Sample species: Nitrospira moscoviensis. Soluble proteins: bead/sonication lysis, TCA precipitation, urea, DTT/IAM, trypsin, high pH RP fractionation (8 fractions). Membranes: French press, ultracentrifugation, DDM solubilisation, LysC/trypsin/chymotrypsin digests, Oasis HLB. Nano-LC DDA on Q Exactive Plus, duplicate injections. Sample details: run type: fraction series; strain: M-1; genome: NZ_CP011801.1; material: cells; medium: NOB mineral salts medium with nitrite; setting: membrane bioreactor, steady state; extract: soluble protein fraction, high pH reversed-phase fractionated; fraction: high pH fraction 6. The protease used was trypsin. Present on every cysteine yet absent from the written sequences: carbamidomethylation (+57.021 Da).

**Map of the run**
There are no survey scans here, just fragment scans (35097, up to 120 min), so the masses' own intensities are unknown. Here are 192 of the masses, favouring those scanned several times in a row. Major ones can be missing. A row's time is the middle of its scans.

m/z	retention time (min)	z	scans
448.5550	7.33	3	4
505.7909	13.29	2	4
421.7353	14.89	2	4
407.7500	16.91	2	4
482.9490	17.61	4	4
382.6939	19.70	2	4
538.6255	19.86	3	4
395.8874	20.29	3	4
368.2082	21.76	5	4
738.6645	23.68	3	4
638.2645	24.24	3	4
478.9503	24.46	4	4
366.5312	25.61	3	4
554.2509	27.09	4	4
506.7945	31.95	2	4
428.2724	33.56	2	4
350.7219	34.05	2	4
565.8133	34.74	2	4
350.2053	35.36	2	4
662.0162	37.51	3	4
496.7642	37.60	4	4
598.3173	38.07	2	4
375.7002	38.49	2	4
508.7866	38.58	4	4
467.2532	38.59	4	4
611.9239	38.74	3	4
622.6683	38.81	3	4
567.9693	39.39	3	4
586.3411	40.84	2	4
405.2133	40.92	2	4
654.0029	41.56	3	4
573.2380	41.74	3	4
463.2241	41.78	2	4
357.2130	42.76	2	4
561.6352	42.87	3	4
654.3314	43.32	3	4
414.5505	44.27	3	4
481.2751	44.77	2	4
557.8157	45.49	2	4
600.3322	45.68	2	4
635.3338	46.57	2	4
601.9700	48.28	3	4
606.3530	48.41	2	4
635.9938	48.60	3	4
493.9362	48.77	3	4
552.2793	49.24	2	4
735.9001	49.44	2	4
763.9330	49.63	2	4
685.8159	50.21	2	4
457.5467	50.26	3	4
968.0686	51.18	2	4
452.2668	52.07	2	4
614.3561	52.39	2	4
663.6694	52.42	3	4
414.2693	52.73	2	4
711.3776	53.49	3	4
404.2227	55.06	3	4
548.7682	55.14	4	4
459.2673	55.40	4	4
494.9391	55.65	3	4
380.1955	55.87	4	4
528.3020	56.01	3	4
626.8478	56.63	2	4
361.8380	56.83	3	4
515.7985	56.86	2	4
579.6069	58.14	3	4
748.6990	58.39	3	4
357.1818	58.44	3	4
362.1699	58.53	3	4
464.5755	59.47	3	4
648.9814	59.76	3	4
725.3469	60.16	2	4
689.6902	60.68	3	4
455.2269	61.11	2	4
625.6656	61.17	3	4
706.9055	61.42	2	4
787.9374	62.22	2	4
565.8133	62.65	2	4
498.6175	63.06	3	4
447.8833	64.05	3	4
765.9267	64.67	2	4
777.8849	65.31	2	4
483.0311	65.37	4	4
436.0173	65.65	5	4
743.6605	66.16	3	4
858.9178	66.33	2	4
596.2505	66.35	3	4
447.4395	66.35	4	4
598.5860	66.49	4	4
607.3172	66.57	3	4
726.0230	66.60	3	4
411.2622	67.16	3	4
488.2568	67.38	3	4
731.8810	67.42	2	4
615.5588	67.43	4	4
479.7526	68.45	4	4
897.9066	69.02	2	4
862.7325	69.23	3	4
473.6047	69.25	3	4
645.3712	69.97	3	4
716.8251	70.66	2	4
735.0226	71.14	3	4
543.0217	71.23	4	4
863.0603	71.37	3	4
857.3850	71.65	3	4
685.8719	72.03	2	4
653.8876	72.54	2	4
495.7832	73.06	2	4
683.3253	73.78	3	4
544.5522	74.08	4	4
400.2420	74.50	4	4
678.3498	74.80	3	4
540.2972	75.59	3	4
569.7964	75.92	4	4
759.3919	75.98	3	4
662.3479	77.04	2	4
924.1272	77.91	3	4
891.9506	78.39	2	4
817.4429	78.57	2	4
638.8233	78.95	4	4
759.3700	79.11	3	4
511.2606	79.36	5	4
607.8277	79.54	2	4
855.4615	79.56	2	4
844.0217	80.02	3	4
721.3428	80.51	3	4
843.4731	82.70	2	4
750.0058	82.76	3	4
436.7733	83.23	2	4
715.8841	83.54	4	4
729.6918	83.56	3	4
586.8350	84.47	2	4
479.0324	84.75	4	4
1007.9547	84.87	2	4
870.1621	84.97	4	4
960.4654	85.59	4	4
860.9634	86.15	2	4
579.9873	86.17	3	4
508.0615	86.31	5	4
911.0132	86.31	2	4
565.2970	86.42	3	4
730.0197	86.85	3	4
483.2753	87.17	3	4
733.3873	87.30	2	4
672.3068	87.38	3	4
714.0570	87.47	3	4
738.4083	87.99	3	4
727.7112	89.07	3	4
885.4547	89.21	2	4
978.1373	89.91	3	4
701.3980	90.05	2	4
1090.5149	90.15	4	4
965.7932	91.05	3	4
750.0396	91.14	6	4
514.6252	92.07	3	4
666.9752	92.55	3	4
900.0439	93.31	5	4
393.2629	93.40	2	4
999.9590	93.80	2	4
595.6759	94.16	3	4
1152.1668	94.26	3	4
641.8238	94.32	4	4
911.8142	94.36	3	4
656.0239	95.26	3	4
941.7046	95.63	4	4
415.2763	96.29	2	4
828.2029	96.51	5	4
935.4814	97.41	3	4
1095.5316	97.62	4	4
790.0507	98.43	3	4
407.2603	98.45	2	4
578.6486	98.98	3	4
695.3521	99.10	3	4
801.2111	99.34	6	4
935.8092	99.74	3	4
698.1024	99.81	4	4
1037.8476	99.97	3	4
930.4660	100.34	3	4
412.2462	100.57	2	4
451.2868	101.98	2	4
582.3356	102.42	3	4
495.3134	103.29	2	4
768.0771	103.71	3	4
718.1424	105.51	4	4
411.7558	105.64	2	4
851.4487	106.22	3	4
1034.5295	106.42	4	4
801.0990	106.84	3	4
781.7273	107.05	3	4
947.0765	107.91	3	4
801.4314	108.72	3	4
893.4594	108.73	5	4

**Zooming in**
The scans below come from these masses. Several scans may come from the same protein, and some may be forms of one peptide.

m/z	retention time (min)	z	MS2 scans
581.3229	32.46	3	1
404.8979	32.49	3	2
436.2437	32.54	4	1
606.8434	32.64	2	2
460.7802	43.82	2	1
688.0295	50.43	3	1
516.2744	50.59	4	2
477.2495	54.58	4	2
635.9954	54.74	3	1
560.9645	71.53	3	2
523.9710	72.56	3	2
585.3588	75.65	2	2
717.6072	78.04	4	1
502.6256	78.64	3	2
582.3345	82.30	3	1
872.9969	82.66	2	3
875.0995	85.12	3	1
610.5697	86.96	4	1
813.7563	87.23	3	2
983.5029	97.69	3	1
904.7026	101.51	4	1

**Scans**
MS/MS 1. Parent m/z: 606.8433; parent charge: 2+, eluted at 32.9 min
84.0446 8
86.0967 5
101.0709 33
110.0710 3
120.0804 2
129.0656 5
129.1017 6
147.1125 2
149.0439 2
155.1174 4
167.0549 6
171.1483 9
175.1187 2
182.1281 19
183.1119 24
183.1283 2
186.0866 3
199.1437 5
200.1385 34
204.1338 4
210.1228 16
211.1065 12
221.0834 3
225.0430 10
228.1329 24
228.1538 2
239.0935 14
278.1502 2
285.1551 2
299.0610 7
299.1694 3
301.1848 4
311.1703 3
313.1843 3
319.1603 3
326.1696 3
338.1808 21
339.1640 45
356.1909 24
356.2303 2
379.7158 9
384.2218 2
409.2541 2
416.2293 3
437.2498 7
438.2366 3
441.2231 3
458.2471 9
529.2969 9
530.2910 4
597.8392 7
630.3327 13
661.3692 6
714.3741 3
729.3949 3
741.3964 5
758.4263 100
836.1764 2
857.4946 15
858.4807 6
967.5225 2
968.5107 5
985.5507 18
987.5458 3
Rank 1: QVQVPGFRPGK, 99%
From: Trigger factor (tig, A0A0K2G6S9)
Fragment assignments: y1 at 147.1125 | y2 at 204.1338 | y3 at 301.1848 | y6 at 661.3692 | y7 at 758.4263 | y7^2+ at 379.7158 | y8 at 857.4946 | y9 at 985.5507 | b2 at 228.1329 | b3 at 356.1909 | y1-18 at 129.1017 | y7-17 at 741.3964 | b2-18 at 210.1228 | b2-17 at 211.1065 | b3-18 at 338.1808 | b3-17 at 339.1640 | b4-18 at 437.2498 | b4-17 at 438.2366 | a1 at 101.0709 | a2 at 200.1385 | precursor-18^2+ at 597.8392 | int(PGFR) at 458.2471 | imm. Q-17 at 84.0446 | imm. F at 120.0804

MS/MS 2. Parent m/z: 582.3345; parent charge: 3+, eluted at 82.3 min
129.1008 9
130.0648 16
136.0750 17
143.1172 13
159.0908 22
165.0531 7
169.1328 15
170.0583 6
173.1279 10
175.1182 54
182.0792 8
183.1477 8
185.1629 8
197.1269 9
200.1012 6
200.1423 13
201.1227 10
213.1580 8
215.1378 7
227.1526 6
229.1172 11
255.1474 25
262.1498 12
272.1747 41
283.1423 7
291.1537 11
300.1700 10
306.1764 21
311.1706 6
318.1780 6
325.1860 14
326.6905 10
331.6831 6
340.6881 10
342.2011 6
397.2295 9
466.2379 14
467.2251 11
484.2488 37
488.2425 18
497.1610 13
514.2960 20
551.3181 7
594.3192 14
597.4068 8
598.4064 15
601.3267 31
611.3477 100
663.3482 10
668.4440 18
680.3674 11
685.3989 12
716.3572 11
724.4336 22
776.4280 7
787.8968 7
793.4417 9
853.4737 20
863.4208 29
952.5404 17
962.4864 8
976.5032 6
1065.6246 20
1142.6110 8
Rank 1: QAGINPVLVEIPPLER, 99%
From: Trigger factor (tig, A0A0K2G6S9)
Fragment assignments: y1 at 175.1182 | y4 at 514.2960 | y5 at 611.3477 | y5^2+ at 306.1764 | y6 at 724.4336 | y7 at 853.4737 | y8 at 952.5404 | y9 at 1065.6246 | b2 at 200.1012 | b5 at 484.2488 | b7 at 680.3674 | y5-17 at 594.3192 | b5-18 at 466.2379 | b5-17 at 467.2251 | b7-17 at 663.3482 | b8-17 at 776.4280 | int(PV-28) at 169.1328 | int(VL-28) at 185.1629 | int(PV) at 197.1269 | int(VE-28) at 201.1227 | int(VL) at 213.1580 | int(VE) at 229.1172 | int(NPV) at 311.1706 | int(INP) at 325.1860 | int(LVE) at 342.2011
Likely also present: WLFDIPESR, charge 2, m/z 581.80; its peaks: y2 at 262.1498 | b2 at 300.1700 | y4 at 488.2425 | y5 at 601.3267 | y6 at 716.3572 | y7 at 863.4208 | y8 at 976.5032

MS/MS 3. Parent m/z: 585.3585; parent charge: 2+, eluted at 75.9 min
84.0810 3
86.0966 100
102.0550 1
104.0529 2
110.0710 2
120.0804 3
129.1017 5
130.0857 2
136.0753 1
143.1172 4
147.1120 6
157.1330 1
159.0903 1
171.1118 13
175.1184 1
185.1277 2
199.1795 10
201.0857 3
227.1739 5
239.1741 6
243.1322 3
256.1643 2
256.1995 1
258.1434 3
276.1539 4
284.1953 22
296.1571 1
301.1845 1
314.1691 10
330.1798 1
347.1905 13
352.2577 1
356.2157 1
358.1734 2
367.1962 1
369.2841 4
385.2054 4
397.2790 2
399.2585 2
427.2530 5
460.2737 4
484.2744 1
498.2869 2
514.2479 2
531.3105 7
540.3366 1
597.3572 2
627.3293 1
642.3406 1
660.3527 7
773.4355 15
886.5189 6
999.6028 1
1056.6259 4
Rank 1: IGLILEAIAEK, 99%
From: Trigger factor (tig, A0A0K2G6S9)
Fragment assignments: y1 at 147.1120 | y2 at 276.1539 | y3 at 347.1905 | y4 at 460.2737 | y5 at 531.3105 | y6 at 660.3527 | y7 at 773.4355 | y8 at 886.5189 | y9 at 999.6028 | y10 at 1056.6259 | b2 at 171.1118 | b3 at 284.1953 | b4 at 397.2790 | y1-18 at 129.1017 | y1-17 at 130.0857 | y2-18 at 258.1434 | y6-18 at 642.3406 | a2 at 143.1172 | a3 at 256.1995 | a4 at 369.2841 | int(AI-28) at 157.1330 | int(AI) at 185.1277 | int(LI-28) at 199.1795 | int(EA) at 201.0857 | int(LI) at 227.1739 | int(LE) at 243.1322 | int(AIA) at 256.1643 | int(LEA-18) at 296.1571 | int(LEA) at 314.1691 | int(ILE) at 356.2157 | int(EAIA) at 385.2054 | int(ILEA) at 427.2530 | imm. K-17 at 84.0810 | imm. L/I at 86.0966 | imm. E at 102.0550

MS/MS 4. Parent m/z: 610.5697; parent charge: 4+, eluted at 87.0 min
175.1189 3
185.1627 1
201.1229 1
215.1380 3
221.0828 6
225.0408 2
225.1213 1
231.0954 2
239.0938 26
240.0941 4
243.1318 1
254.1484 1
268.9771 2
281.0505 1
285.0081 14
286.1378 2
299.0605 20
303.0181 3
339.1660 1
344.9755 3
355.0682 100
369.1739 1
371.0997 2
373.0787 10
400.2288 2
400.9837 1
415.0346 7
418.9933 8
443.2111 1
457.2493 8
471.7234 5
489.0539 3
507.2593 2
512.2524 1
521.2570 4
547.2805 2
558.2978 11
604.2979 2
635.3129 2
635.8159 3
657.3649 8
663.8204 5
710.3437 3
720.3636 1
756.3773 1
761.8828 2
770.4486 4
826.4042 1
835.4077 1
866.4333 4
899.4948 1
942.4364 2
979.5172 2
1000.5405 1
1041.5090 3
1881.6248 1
Rank 1: HRVEAYEGVIDGLTEIVTGPQR, 99%
From: Uncharacterized protein (NITMOv2_1400, A0A0K2GB61)
Fragment assignments: y1 at 175.1189 | y3 at 400.2288 | y4 at 457.2493 | y5 at 558.2978 | y6 at 657.3649 | y7 at 770.4486 | y8 at 899.4948 | y9 at 1000.5405 | b6 at 756.3773 | b7^2+ at 443.2111 | b8 at 942.4364 | b8^2+ at 471.7234 | b9 at 1041.5090 | b9^2+ at 521.2570 | b11^2+ at 635.3129 | b12^2+ at 663.8204 | b13^2+ at 720.3636 | b15^2+ at 835.4077 | b9-18^2+ at 512.2524 | b14-18^2+ at 761.8828 | b15-18^2+ at 826.4042 | int(EGV) at 286.1378 | b11^2+ M+1 at 635.8159

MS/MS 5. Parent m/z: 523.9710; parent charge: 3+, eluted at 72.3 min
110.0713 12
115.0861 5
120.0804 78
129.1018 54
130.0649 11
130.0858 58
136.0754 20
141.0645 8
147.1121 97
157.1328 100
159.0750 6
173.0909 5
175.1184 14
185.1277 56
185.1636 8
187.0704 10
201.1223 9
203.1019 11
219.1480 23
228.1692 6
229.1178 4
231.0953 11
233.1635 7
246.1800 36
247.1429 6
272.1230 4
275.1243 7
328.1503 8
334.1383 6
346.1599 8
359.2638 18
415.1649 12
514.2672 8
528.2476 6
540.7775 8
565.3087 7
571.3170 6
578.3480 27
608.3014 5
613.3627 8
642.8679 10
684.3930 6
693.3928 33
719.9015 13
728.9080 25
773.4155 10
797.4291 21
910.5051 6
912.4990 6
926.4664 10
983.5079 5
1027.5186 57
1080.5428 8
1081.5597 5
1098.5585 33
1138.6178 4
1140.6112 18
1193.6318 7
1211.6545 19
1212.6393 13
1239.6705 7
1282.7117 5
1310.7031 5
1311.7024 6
Rank 1: LATELRLPMADLVK, 99%
From: Trigger factor (tig, A0A0K2G6S9)
Fragment assignments: y1 at 147.1121 | y2 at 246.1800 | y3 at 359.2638 | y7 at 773.4155 | y10^2+ at 578.3480 | y11^2+ at 642.8679 | y12^2+ at 693.3928 | y13^2+ at 728.9080 | b2 at 185.1277 | b6 at 684.3930 | b11 at 1211.6545 | y1-18 at 129.1018 | y1-17 at 130.0858 | y2-18 at 228.1692 | y13-18^2+ at 719.9015 | b11-18 at 1193.6318 | a2 at 157.1328 | int(AD-28) at 159.0750 | int(AT) at 173.0909 | int(AD) at 187.0704 | int(DL-28) at 201.1223 | int(TE-28) at 203.1019 | int(DL) at 229.1178 | int(TE) at 231.0953 | int(PMAD) at 415.1649 | int(PMADL) at 528.2476

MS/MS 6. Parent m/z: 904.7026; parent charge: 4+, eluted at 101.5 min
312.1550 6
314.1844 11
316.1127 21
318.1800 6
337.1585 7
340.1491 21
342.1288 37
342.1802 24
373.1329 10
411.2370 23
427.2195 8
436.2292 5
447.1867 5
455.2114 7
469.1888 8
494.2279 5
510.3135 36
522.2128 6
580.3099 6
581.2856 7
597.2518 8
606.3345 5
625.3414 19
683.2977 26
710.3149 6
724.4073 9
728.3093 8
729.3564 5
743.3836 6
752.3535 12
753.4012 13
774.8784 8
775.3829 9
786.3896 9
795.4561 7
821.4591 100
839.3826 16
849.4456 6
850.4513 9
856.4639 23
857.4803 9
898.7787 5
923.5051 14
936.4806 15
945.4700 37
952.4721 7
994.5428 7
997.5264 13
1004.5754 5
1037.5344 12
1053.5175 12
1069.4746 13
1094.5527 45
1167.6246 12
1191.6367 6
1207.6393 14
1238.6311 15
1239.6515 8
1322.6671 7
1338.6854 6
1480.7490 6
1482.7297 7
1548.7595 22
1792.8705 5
Rank 1: EIDEAGIFAVVHAQPFPPFPEDIGTDPVDVHVR at M+2, 90%
From: TonB C-terminal domain-containing protein (NITMOv2_4545, A0A0K2GJ92)
Fragment assignments: y4 at 510.3135 | y5 at 625.3414 | y6 at 724.4073 | y7 at 821.4591 | y7^2+ at 411.2370 | y8 at 936.4806 | y9 at 1037.5344 | y10 at 1094.5527 | y11 at 1207.6393 | y12 at 1322.6671 | y14 at 1548.7595 | y14^2+ at 774.8784 | y16 at 1792.8705 | y17^2+ at 945.4700 | b14 at 1480.7490 | b3-18 at 340.1491 | b4-18 at 469.1888 | b6-18 at 597.2518 | int(DPV) at 312.1550 | int(DEA) at 316.1127 | int(GIF) at 318.1800 | int(HAQ) at 337.1585 | int(PED) at 342.1288 | int(PFP) at 342.1802 | int(DEAG) at 373.1329 | int(VHAQ) at 436.2292 | int(PEDI) at 455.2114 | int(PPFPED) at 683.2977 | y14^2+ M+1 at 775.3829

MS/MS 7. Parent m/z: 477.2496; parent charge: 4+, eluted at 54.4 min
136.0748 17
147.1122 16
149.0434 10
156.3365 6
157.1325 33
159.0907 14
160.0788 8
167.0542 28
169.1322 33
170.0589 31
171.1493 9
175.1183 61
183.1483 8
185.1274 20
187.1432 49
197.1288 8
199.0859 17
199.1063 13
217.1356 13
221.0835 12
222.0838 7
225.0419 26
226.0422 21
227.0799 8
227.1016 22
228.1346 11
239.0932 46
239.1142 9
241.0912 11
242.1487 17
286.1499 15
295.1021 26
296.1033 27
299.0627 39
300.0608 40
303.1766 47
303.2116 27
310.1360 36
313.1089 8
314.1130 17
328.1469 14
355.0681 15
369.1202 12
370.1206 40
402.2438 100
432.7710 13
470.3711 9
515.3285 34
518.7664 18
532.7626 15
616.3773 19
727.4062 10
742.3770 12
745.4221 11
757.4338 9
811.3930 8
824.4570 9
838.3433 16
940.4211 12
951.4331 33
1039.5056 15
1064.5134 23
Rank 1: LAETHHFDLPETLVQR, 99%
From: Trigger factor (tig, A0A0K2G6S9)
Fragment assignments: y1 at 175.1183 | y2 at 303.1766 | y3 at 402.2438 | y4 at 515.3285 | y5 at 616.3773 | y6 at 745.4221 | b2 at 185.1274 | b8 at 951.4331 | b9 at 1064.5134 | b9^2+ at 532.7626 | y2-17 at 286.1499 | y6-18 at 727.4062 | y7-18 at 824.4570 | a2 at 157.1325 | int(PET) at 328.1469

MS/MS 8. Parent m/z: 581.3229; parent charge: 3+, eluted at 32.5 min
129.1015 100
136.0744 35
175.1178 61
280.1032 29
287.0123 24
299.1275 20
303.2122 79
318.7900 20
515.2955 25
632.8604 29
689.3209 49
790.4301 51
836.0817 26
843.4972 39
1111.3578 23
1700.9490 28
Rank 1: DYKAPNPISLKPDKR, 90%
From: Trigger factor (tig, A0A0K2G6S9)
Fragment assignments: y1 at 175.1178 | y2 at 303.2122 | y4 at 515.2955 | y7 at 843.4972 | b6 at 689.3209 | imm. Y at 136.0744

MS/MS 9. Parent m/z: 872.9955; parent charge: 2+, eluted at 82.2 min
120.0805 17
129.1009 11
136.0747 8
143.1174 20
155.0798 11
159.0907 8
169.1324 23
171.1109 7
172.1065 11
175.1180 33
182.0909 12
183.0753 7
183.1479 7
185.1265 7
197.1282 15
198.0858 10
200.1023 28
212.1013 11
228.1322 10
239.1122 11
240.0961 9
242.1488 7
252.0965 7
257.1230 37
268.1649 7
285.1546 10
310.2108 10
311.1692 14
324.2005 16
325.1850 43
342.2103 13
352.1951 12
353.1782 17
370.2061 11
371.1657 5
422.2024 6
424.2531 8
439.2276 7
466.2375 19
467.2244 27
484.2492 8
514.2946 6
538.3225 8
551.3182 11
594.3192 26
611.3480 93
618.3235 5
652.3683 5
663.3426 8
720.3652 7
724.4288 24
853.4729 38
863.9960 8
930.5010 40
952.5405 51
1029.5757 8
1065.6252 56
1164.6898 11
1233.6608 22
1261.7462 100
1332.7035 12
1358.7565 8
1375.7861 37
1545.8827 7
Same neutral mass as scan 2, in a different charge state and at about the same time. Shared peaks include scan 2's b5, y1, y4, y5, y6, y7, y8 and y9.
Rank 1: QAGINPVLVEIPPLER, 99%
From: Trigger factor (tig, A0A0K2G6S9)
Fragment assignments: y1 at 175.1180 | y4 at 514.2946 | y5 at 611.3480 | y6 at 724.4288 | y7 at 853.4729 | y8 at 952.5405 | y9 at 1065.6252 | y10 at 1164.6898 | y11 at 1261.7462 | y12 at 1375.7861 | y14 at 1545.8827 | b2 at 200.1023 | b3 at 257.1230 | b4 at 370.2061 | b5 at 484.2492 | y5-17 at 594.3192 | y12-17 at 1358.7565 | b2-18 at 182.0909 | b2-17 at 183.0753 | b3-18 at 239.1122 | b3-17 at 240.0961 | b4-18 at 352.1951 | b4-17 at 353.1782 | b5-18 at 466.2375 | b5-17 at 467.2244 | b7-17 at 663.3426 | a2 at 172.1065 | a4 at 342.2103 | precursor-18^2+ at 863.9960 | int(GI-28) at 143.1174 | int(PV-28) at 169.1324 | int(GI) at 171.1109 | int(PV) at 197.1282 | int(NP) at 212.1013 | int(IN) at 228.1322 | int(AGI) at 242.1488 | int(GIN) at 285.1546 | int(PVL) at 310.2108 | int(NPV) at 311.1692 | int(INP) at 325.1850 | int(INPV) at 424.2531 | int(PVLVE) at 538.3225

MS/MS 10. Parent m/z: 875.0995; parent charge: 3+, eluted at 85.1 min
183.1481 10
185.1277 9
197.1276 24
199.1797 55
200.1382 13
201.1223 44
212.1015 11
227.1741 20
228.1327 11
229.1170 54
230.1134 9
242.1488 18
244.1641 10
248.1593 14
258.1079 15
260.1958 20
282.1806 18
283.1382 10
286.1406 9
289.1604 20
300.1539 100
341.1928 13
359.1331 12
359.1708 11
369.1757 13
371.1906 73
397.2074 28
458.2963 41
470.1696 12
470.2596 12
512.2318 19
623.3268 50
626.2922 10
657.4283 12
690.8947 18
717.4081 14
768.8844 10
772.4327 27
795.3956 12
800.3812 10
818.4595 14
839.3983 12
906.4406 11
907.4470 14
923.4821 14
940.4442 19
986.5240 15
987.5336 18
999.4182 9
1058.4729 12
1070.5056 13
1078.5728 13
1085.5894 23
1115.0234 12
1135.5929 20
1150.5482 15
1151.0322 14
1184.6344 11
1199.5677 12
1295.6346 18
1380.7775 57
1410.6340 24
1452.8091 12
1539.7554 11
Rank 1: ILPALDDEFAKDCGPYTSLQEIK, 99%
From: Trigger factor (tig, A0A0K2G6S9)
Fragment assignments: y2 at 260.1958 | y6 at 717.4081 | y7 at 818.4595 | y9 at 1078.5728 | y10 at 1135.5929 | y11 at 1295.6346 | y12 at 1410.6340 | y18^2+ at 1058.4729 | y19^2+ at 1115.0234 | y20^2+ at 1150.5482 | b2 at 227.1741 | a2 at 199.1797
Likely also present: DLAAVQWGDLTAPVVNNAEAKPITK, charge 3, m/z 874.46; its peaks: b2 at 229.1170 | y2 at 248.1593 | b3 at 300.1539 | b4 at 371.1906 | y4 at 458.2963 | b5 at 470.2596 | y6 at 657.4283 | y10 at 1085.5894 | y13 at 1380.7775

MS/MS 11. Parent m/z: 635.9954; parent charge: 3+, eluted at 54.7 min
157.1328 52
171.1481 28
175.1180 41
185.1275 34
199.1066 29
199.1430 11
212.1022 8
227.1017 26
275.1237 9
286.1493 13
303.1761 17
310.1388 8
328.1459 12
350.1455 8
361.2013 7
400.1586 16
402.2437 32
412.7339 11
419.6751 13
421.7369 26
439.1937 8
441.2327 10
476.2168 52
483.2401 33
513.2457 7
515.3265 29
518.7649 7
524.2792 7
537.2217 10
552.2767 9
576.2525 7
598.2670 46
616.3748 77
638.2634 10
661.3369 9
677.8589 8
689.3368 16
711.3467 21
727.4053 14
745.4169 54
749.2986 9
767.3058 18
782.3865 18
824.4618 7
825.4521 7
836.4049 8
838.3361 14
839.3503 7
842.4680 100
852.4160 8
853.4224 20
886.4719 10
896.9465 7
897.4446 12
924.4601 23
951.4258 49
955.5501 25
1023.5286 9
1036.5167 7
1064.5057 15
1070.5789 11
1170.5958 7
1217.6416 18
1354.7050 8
Same neutral mass as scan 7, in a different charge state and at about the same time. Recurring here: scan 7's b8, b9, y1, y2, y3, y4, y5 and y6.
Rank 1: LAETHHFDLPETLVQR, 99%
From: Trigger factor (tig, A0A0K2G6S9)
Fragment assignments: y1 at 175.1180 | y2 at 303.1761 | y3 at 402.2437 | y4 at 515.3265 | y5 at 616.3748 | y6 at 745.4169 | y7 at 842.4680 | y7^2+ at 421.7369 | y8 at 955.5501 | y9 at 1070.5789 | y10 at 1217.6416 | y11 at 1354.7050 | y11^2+ at 677.8589 | y15^2+ at 896.9465 | b2 at 185.1275 | b5 at 552.2767 | b6 at 689.3368 | b7 at 836.4049 | b8 at 951.4258 | b8^2+ at 476.2168 | b9 at 1064.5057 | y2-17 at 286.1493 | y6-18 at 727.4053 | y7-18 at 824.4618 | y7-18^2+ at 412.7339 | y14-18^2+ at 852.4160 | a2 at 157.1328 | a5 at 524.2792 | a6 at 661.3369 | a9 at 1036.5167 | int(PE-28) at 199.1066 | int(PE) at 227.1017 | int(HH) at 275.1237 | int(PET-18) at 310.1388 | int(PET) at 328.1459 | int(HFD) at 400.1586 | int(AETH) at 439.1937 | int(LPET) at 441.2327 | int(HFDL) at 513.2457 | int(HHFD) at 537.2217 | y15^2+ M+1 at 897.4446

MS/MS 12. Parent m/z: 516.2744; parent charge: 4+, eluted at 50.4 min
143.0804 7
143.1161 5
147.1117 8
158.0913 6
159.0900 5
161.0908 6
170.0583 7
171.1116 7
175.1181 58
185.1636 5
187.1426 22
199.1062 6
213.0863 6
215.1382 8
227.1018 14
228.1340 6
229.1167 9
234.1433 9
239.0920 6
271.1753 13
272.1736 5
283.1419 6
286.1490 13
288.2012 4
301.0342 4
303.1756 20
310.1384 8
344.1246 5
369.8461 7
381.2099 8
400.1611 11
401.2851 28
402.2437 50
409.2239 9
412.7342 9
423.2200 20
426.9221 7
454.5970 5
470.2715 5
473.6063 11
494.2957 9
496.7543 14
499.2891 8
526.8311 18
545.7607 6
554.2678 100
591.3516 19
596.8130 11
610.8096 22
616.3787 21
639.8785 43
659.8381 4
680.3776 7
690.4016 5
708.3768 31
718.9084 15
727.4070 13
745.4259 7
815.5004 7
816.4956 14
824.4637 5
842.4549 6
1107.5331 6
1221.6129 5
Relative to scan 7, this peptide measures about 156.10 Da heavier. Shared peaks include that scan's y1, y2, y3 and y5. Moved by the same mass, divided by the ion's charge: scan 7's b8 to 1107.5331 (b9 here), b9^2+ to 610.8096 (b10^2+ here).
Rank 1: RLAETHHFDLPETLVQR, 99%
From: Trigger factor (tig, A0A0K2G6S9)
Fragment assignments: y1 at 175.1181 | y2 at 303.1756 | y3 at 402.2437 | y5 at 616.3787 | b4 at 470.2715 | b6 at 708.3768 | b7^2+ at 423.2200 | b8^2+ at 496.7543 | b9 at 1107.5331 | b9^2+ at 554.2678 | b9^3+ at 369.8461 | b10^2+ at 610.8096 | y1-17 at 158.0913 | y2-17 at 286.1490 | y6-18 at 727.4070 | y7-18 at 824.4637 | y7-18^2+ at 412.7342 | b9-17^2+ at 545.7607 | a6 at 680.3776 | int(TL-28) at 187.1426 | int(PE-28) at 199.1062 | int(TL) at 215.1382 | int(PE) at 227.1018 | int(VQ) at 228.1340 | int(DL) at 229.1167 | int(HFD) at 400.1611

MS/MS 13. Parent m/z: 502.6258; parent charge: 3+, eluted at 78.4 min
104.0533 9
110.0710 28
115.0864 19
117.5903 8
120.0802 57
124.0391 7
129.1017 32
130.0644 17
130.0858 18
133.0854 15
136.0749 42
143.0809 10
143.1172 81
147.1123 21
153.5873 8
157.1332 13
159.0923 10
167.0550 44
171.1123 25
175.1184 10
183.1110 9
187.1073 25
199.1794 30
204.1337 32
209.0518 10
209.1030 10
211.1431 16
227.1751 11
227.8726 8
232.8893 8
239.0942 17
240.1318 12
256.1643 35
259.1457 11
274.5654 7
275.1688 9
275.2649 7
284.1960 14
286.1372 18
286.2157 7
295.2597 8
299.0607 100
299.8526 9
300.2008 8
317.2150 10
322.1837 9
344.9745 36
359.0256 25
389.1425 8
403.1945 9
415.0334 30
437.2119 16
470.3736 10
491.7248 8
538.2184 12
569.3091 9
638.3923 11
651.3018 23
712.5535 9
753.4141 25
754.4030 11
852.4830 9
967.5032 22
Rank 1: AAILGIDVDAHLIGK, 99%
From: Trigger factor (tig, A0A0K2G6S9)
Fragment assignments: y1 at 147.1123 | y2 at 204.1337 | y3 at 317.2150 | y6 at 638.3923 | y7 at 753.4141 | y8 at 852.4830 | y9 at 967.5032 | y11^2+ at 569.3091 | b2 at 143.0809 | b3 at 256.1643 | y1-18 at 129.1017 | y1-17 at 130.0858 | y2-17 at 187.1073 | a2 at 115.0864 | int(ILG) at 284.1960 | int(GID) at 286.1372 | int(AHL) at 322.1837 | int(DAHL) at 437.2119 | imm. H at 110.0710

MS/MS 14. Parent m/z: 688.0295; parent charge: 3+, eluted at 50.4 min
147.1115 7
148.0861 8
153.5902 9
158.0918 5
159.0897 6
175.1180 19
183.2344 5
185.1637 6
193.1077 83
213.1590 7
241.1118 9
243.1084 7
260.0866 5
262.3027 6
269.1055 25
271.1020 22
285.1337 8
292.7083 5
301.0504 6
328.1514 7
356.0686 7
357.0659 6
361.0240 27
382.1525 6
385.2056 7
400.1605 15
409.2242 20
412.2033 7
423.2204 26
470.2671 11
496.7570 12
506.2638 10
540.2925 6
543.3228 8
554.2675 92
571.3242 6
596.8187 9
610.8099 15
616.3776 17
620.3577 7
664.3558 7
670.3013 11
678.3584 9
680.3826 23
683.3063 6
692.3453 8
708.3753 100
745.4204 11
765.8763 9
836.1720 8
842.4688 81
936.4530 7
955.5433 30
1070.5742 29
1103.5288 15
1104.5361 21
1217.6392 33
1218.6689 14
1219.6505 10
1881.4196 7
The same neutral mass as scan 12, in a different charge state and at about the same time. Shared peaks include that scan's b4, b6, b7^2+, b8^2+, b9^2+, b10^2+, y1 and y5.
Rank 1: RLAETHHFDLPETLVQR, 99%
From: Trigger factor (tig, A0A0K2G6S9)
Fragment assignments: y1 at 175.1180 | y5 at 616.3776 | y6 at 745.4204 | y7 at 842.4688 | y8 at 955.5433 | y9 at 1070.5742 | y10 at 1217.6392 | b4 at 470.2671 | b5 at 571.3242 | b6 at 708.3753 | b7^2+ at 423.2204 | b8^2+ at 496.7570 | b9^2+ at 554.2675 | b10^2+ at 610.8099 | y1-17 at 158.0918 | b13-17^2+ at 765.8763 | a5 at 543.3228 | a6 at 680.3826 | int(LV-28) at 185.1637 | int(LV) at 213.1590 | int(HF) at 285.1337 | int(PET) at 328.1514 | int(HFD) at 400.1605

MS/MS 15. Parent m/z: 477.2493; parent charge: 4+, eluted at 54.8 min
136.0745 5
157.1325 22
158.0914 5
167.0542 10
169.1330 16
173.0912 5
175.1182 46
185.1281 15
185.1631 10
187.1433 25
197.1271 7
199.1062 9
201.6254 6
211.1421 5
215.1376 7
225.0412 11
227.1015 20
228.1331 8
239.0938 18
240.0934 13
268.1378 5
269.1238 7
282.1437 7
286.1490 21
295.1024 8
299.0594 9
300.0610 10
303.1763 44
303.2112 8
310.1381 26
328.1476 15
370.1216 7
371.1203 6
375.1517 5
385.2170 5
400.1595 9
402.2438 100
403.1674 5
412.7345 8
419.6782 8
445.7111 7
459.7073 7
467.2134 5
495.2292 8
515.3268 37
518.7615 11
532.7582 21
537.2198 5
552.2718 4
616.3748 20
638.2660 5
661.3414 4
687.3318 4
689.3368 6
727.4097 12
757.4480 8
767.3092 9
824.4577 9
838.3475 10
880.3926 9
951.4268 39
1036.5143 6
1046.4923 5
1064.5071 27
The same precursor as scan 7 and at about the same time. The peaks in common include that scan's b8, b9, b9^2+, y1, y2, y3, y4 and y5.
Rank 1: LAETHHFDLPETLVQR, 99%
From: Trigger factor (tig, A0A0K2G6S9)
Fragment assignments: y1 at 175.1182 | y2 at 303.1763 | y3 at 402.2438 | y3^2+ at 201.6254 | y4 at 515.3268 | y5 at 616.3748 | b2 at 185.1281 | b5 at 552.2718 | b6 at 689.3368 | b8 at 951.4268 | b9 at 1064.5071 | b9^2+ at 532.7582 | y1-17 at 158.0914 | y2-17 at 286.1490 | y3-17 at 385.2170 | y6-18 at 727.4097 | y7-18 at 824.4577 | y7-18^2+ at 412.7345 | b8-18^2+ at 467.2134 | b9-18 at 1046.4923 | a2 at 157.1325 | a6 at 661.3414 | a9 at 1036.5143 | int(TL-28) at 187.1433 | int(TL-18) at 197.1271 | int(PE-28) at 199.1062 | int(LP) at 211.1421 | int(TL) at 215.1376 | int(PE) at 227.1015 | int(VQ) at 228.1331 | int(PET-18) at 310.1381 | int(PET) at 328.1476 | int(HFD) at 400.1595 | int(HHFD) at 537.2198

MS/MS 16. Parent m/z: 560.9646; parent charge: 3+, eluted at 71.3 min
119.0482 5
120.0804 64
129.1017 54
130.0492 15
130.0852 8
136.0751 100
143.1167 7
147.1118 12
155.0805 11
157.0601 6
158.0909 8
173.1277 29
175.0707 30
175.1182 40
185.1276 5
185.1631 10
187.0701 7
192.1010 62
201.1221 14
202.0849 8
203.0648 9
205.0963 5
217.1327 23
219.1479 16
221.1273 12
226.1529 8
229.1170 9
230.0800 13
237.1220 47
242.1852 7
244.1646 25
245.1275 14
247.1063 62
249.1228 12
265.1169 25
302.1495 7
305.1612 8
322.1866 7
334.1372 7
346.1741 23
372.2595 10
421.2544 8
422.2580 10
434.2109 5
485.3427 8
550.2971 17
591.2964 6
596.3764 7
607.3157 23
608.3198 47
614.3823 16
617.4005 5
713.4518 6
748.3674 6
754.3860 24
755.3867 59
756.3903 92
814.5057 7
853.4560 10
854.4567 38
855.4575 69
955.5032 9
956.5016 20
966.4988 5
Rank 1: DSPFTFTATVEIKPK, 99%
From: Trigger factor (tig, A0A0K2G6S9)
Fragment assignments: y1 at 147.1118 | y2 at 244.1646 | y3 at 372.2595 | y4 at 485.3427 | y5 at 614.3823 | y6 at 713.4518 | y7 at 814.5057 | b2 at 203.0648 | y1-18 at 129.1017 | y1-17 at 130.0852 | y2-18 at 226.1529 | y5-18 at 596.3764 | a2 at 175.0707 | imm. F at 120.0804

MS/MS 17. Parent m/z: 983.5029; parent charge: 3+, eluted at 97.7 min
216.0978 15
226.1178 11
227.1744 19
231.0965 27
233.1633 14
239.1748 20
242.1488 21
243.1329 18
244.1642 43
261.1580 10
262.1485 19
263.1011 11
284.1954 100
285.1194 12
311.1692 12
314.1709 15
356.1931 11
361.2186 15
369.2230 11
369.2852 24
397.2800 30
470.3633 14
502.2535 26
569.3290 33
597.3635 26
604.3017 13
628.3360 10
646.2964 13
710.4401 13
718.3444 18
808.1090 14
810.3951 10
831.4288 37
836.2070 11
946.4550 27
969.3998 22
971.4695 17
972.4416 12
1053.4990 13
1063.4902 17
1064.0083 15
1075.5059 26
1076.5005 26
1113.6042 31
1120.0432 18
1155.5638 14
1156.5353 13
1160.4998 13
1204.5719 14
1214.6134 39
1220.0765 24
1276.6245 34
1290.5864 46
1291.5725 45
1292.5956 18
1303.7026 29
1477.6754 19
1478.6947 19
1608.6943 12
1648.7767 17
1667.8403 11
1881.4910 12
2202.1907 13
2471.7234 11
Rank 1: IGLILEAIAEKEGLSVSQEDLNNEVSR with a sodium ion in place of a proton (+21.982 Da); the site is not settled, 90%
From: Trigger factor (tig, A0A0K2G6S9)
Fragment assignments: y2 at 262.1485 | y3 at 361.2186 | y5 at 604.3017 | y6 at 718.3444 | y7 at 831.4288 | y8 at 946.4550 | y9 at 1075.5059 | y11 at 1290.5864 | y19^2+ at 1063.4902 | y20^2+ at 1120.0432 | y21^2+ at 1155.5638 | y22^2+ at 1220.0765 | y23^2+ at 1276.6245 | b3 at 284.1954 | b4 at 397.2800 | b7 at 710.4401 | a4 at 369.2852 | int(LEA) at 314.1709 | y9 M+1 at 1076.5005

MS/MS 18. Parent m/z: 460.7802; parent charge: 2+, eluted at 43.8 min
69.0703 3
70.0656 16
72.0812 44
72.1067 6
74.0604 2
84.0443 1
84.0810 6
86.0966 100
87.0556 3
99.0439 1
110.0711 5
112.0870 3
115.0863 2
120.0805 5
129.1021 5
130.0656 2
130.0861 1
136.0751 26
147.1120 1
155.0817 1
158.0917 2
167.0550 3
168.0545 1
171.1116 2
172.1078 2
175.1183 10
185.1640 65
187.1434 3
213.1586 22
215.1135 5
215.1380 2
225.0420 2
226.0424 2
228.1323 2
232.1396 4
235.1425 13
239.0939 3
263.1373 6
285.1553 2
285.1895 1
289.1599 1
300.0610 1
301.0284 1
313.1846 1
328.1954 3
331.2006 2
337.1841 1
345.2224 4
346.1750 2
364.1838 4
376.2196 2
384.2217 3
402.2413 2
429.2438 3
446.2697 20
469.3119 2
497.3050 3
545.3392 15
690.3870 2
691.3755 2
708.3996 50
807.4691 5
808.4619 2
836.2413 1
Rank 1: IVYVTLGR, 99%
From: TonB C-terminal domain-containing protein (NITMOv2_4545, A0A0K2GJ92)
Fragment assignments: y1 at 175.1183 | y2 at 232.1396 | y3 at 345.2224 | y4 at 446.2697 | y5 at 545.3392 | y6 at 708.3996 | y7 at 807.4691 | b2 at 213.1586 | b3 at 376.2196 | y1-17 at 158.0917 | y2-17 at 215.1135 | y3-17 at 328.1954 | y4-17 at 429.2438 | y6-18 at 690.3870 | y6-17 at 691.3755 | a2 at 185.1640 | int(LG) at 171.1116 | int(TL-28) at 187.1434 | int(TL) at 215.1380 | int(VY-28) at 235.1425 | int(VY) at 263.1373 | int(YVT-18) at 346.1750 | int(YVT) at 364.1838 | imm. V at 72.0812 | imm. T at 74.0604 | imm. L/I at 86.0966 | imm. R-17 at 112.0870 | imm. Y at 136.0751

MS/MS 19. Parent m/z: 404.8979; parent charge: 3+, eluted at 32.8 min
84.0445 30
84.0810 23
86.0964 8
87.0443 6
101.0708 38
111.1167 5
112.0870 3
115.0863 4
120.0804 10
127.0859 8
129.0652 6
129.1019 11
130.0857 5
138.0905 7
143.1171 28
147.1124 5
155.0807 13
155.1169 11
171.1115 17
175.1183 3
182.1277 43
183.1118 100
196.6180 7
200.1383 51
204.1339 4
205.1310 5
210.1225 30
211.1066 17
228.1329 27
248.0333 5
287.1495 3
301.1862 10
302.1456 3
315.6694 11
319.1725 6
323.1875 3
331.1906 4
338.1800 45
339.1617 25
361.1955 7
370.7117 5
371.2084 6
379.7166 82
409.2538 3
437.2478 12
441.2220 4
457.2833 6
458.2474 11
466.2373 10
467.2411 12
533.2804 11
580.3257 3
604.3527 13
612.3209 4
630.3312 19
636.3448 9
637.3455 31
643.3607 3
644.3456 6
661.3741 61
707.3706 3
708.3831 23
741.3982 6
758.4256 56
The same neutral mass as scan 1, at another charge and at about the same time. The peaks in common include scan 1's b2, y1, y2, y3, y6, y7 and y7^2+.
Rank 1: QVQVPGFRPGK, 99%
From: Trigger factor (tig, A0A0K2G6S9)
Fragment assignments: y1 at 147.1124 | y2 at 204.1339 | y3 at 301.1862 | y4 at 457.2833 | y5 at 604.3527 | y6 at 661.3741 | y6^2+ at 331.1906 | y7 at 758.4256 | y7^2+ at 379.7166 | b2 at 228.1329 | y1-18 at 129.1019 | y1-17 at 130.0857 | y6-17 at 644.3456 | y7-17 at 741.3982 | b2-18 at 210.1225 | b2-17 at 211.1066 | b3-18 at 338.1800 | b3-17 at 339.1617 | b4-18 at 437.2478 | a1 at 101.0708 | a2 at 200.1383 | int(PG-28) at 127.0859 | int(PG) at 155.0807 | int(PGF) at 302.1456 | int(GFR) at 361.1955 | int(PGFR) at 458.2474 | int(PGFRPG) at 612.3209 | imm. Q-17 at 84.0445 | imm. K-17 at 84.0810 | imm. R-17 at 112.0870 | imm. F at 120.0804

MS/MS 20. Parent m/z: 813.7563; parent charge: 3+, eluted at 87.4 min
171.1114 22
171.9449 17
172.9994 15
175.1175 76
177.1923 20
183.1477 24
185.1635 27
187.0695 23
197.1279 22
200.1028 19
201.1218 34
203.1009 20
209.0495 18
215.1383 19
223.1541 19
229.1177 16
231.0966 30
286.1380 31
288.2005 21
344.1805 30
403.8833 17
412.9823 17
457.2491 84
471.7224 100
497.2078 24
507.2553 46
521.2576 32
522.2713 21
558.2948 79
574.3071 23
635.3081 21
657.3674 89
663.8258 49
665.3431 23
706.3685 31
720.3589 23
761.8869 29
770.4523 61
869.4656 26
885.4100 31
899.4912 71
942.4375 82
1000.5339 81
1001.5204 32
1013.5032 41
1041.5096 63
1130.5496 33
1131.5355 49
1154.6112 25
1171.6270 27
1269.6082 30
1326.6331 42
The same neutral mass as scan 4, at another charge and at about the same time. Recurring here: scan 4's b13^2+, y1, y4, y5, y6, y7, y8 and y9.
Rank 1: HRVEAYEGVIDGLTEIVTGPQR, 99%
From: Uncharacterized protein (NITMOv2_1400, A0A0K2GB61)
Fragment assignments: y1 at 175.1175 | y4 at 457.2491 | y5 at 558.2948 | y6 at 657.3674 | y7 at 770.4523 | y8 at 899.4912 | y9 at 1000.5339 | b4 at 522.2713 | b7 at 885.4100 | b8 at 942.4375 | b8^2+ at 471.7224 | b9 at 1041.5096 | b9^2+ at 521.2576 | b10 at 1154.6112 | b11 at 1269.6082 | b11^2+ at 635.3081 | b12 at 1326.6331 | b12^2+ at 663.8258 | b13^2+ at 720.3589 | b14-18^2+ at 761.8869 | int(GL) at 171.1114 | int(EG) at 187.0695 | int(LT-18) at 197.1279 | int(VT) at 201.1218 | int(TE-28) at 203.1009 | int(LT) at 215.1383 | int(VE) at 229.1177 | int(TE) at 231.0966 | int(EGV) at 286.1380 | int(LTE) at 344.1805

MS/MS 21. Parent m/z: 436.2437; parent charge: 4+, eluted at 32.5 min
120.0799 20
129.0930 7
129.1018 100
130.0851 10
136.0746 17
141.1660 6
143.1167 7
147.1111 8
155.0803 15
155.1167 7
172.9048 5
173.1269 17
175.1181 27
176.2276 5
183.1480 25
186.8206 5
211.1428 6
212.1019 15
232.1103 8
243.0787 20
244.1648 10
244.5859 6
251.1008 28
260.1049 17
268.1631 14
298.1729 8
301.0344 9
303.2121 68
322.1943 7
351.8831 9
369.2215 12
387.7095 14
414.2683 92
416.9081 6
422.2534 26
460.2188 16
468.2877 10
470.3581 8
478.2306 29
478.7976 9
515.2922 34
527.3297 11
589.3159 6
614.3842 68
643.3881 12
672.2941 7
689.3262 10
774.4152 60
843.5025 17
The same neutral mass as scan 8, at another charge and at about the same time. Shared peaks include scan 8's b6, y1, y2, y4 and y7.
Rank 1: DYKAPNPISLKPDKR, 99%
From: Trigger factor (tig, A0A0K2G6S9)
Fragment assignments: y1 at 175.1181 | y2 at 303.2121 | y4 at 515.2922 | y5 at 643.3881 | y5^2+ at 322.1943 | y7 at 843.5025 | y7^2+ at 422.2534 | y8^2+ at 478.7976 | y9^2+ at 527.3297 | y9^3+ at 351.8831 | b4 at 478.2306 | b6 at 689.3262 | b4-18 at 460.2188 | b6-17 at 672.2941 | a2 at 251.1008 | int(PIS) at 298.1729 | imm. Y at 136.0746

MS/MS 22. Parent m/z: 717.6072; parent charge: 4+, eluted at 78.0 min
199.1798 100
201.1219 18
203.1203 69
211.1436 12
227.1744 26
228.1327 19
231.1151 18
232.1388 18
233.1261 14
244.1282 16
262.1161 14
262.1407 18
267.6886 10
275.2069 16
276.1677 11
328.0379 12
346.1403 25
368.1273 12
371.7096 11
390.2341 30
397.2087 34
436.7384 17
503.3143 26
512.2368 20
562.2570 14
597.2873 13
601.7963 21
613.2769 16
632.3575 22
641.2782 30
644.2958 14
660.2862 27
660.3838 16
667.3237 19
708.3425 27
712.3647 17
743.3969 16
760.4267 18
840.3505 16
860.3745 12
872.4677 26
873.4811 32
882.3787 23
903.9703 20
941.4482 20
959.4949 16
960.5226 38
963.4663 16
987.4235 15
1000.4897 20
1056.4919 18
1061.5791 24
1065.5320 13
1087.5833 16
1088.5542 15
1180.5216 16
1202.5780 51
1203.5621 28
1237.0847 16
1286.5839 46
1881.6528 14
Rank 1: ILPALDDEFAKDCGPYTSLQEIKDK at M+1, 90%
From: Trigger factor (tig, A0A0K2G6S9)
Fragment assignments: y2 at 262.1407 | y3 at 390.2341 | y4 at 503.3143 | y5 at 632.3575 | y6 at 760.4267 | y8 at 960.5226 | y9 at 1061.5791 | y17^2+ at 1000.4897 | y17^3+ at 667.3237 | b2 at 227.1744 | y2-18 at 244.1282 | y6-17 at 743.3969 | y6-18^2+ at 371.7096 | y18-17^2+ at 1056.4919 | a2 at 199.1798 | int(PALD) at 397.2087 | int(PALDD) at 512.2368 | int(PALDDE) at 641.2782

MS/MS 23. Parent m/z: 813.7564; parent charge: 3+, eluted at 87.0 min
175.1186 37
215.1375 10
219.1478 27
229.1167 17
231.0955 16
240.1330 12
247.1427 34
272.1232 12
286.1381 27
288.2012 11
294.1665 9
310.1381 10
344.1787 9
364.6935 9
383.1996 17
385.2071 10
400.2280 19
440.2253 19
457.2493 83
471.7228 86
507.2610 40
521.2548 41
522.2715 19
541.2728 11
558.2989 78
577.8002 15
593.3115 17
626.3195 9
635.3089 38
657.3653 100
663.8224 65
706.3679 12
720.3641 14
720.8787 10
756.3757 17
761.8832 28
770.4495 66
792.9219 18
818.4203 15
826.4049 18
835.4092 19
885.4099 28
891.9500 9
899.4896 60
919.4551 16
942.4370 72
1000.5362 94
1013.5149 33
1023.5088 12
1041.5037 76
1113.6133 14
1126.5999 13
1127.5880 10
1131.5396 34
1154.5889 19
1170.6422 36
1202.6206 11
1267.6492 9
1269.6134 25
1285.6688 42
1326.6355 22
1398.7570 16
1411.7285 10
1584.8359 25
The same precursor as scan 20 and at about the same time. Recurring here: scan 20's b13^2+, y1, y4, y5, y6, y7, y8 and y9.
Rank 1: HRVEAYEGVIDGLTEIVTGPQR, 99%
From: Uncharacterized protein (NITMOv2_1400, A0A0K2GB61)
Fragment assignments: y1 at 175.1186 | y3 at 400.2280 | y4 at 457.2493 | y5 at 558.2989 | y6 at 657.3653 | y7 at 770.4495 | y8 at 899.4896 | y9 at 1000.5362 | y10 at 1113.6133 | y11 at 1170.6422 | y12 at 1285.6688 | y13 at 1398.7570 | b2 at 294.1665 | b4 at 522.2715 | b5 at 593.3115 | b6 at 756.3757 | b7 at 885.4099 | b8 at 942.4370 | b8^2+ at 471.7228 | b9 at 1041.5037 | b9^2+ at 521.2548 | b10 at 1154.5889 | b10^2+ at 577.8002 | b11 at 1269.6134 | b11^2+ at 635.3089 | b12 at 1326.6355 | b12^2+ at 663.8224 | b13^2+ at 720.3641 | b15^2+ at 835.4092 | b16^2+ at 891.9500 | y3-17 at 383.1996 | y4-17 at 440.2253 | y5-17 at 541.2728 | y12-18 at 1267.6492 | b14-18^2+ at 761.8832 | b15-18^2+ at 826.4049 | a9 at 1013.5149 | a10 at 1126.5999 | int(LT) at 215.1375 | int(VE) at 229.1167 | int(TE) at 231.0955 | int(EGV) at 286.1381 | int(LTE) at 344.1787 | int(GVID) at 385.2071

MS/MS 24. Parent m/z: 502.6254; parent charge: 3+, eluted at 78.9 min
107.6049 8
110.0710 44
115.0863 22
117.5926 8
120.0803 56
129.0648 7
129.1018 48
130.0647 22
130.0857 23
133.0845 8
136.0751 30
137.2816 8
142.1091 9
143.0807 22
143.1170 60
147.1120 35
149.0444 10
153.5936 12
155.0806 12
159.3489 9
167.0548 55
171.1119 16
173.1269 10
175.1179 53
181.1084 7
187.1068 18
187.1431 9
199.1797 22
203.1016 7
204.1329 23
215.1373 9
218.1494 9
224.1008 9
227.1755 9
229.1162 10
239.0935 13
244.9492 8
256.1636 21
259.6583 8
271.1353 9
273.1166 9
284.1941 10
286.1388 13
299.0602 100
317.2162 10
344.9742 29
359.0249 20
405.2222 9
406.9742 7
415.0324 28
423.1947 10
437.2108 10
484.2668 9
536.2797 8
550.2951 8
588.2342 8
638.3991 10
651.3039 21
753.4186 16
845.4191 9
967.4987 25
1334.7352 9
The same precursor as scan 13 and at about the same time. The peaks in common include scan 13's b2, b3, y1, y2, y3, y6 and y7.
Rank 1: AAILGIDVDAHLIGK, 99%
From: Trigger factor (tig, A0A0K2G6S9)
Fragment assignments: y1 at 147.1120 | y2 at 204.1329 | y3 at 317.2162 | y6 at 638.3991 | y7 at 753.4186 | b2 at 143.0807 | b3 at 256.1636 | y1-18 at 129.1018 | y1-17 at 130.0857 | y2-17 at 187.1068 | a2 at 115.0863 | int(ILG) at 284.1941 | int(GID) at 286.1388 | int(VDAH) at 423.1947 | int(DAHL) at 437.2108 | imm. H at 110.0710

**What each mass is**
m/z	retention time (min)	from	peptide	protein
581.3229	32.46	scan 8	DYKAPNPISLKPDKR	tig
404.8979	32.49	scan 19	QVQVPGFRPGK	tig
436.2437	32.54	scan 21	DYKAPNPISLKPDKR	tig
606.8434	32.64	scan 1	QVQVPGFRPGK	tig
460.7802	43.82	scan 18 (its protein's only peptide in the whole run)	IVYVTLGR	TonB C-terminal domain-containing protein (A0A0K2GJ92) (rests on one peptide)
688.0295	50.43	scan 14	RLAETHHFDLPETLVQR	tig
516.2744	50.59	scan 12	RLAETHHFDLPETLVQR	tig
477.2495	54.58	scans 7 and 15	LAETHHFDLPETLVQR	tig
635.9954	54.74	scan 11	LAETHHFDLPETLVQR	tig
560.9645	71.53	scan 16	DSPFTFTATVEIKPK	tig
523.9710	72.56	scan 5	LATELRLPMADLVK	tig
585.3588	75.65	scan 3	IGLILEAIAEK	tig
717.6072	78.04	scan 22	ILPALDDEFAKDCGPYTSLQEIKDK at M+1	tig
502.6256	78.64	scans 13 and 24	AAILGIDVDAHLIGK	tig
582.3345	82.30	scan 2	QAGINPVLVEIPPLER	tig
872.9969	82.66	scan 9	QAGINPVLVEIPPLER	tig
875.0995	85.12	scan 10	ILPALDDEFAKDCGPYTSLQEIK	tig
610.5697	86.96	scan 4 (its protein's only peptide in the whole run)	HRVEAYEGVIDGLTEIVTGPQR	Uncharacterized protein (A0A0K2GB61) (rests on one peptide)
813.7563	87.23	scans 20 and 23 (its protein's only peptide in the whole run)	HRVEAYEGVIDGLTEIVTGPQR	Uncharacterized protein (A0A0K2GB61) (rests on one peptide)
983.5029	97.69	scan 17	IGLILEAIAEKEGLSVSQEDLNNEVSR + a sodium ion in place of a proton (+21.982 Da) (site open)	tig
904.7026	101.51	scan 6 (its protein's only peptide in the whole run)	EIDEAGIFAVVHAQPFPPFPEDIGTDPVDVHVR at M+2	TonB C-terminal domain-containing protein (A0A0K2GJ92) (rests on one peptide)

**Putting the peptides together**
- Scans 1, 2, 3, 5, 7, 8, 9, 10, 11, 12, 13, 14, 15, 16, 17, 19, 21, 22 and 24: 12 peptides of Trigger factor (tig, A0A0K2G6S9). These scans cover residues 40-50, 83-98, 104-118, 123-137, 202-216, 255-279, 303-319 and 366-406 of its 440 residues.
- Scans 6 and 18: 2 peptides of TonB C-terminal domain-containing protein (NITMOv2_4545, A0A0K2GJ92). These scans cover residues 155-162 and 273-305 of its 337 residues.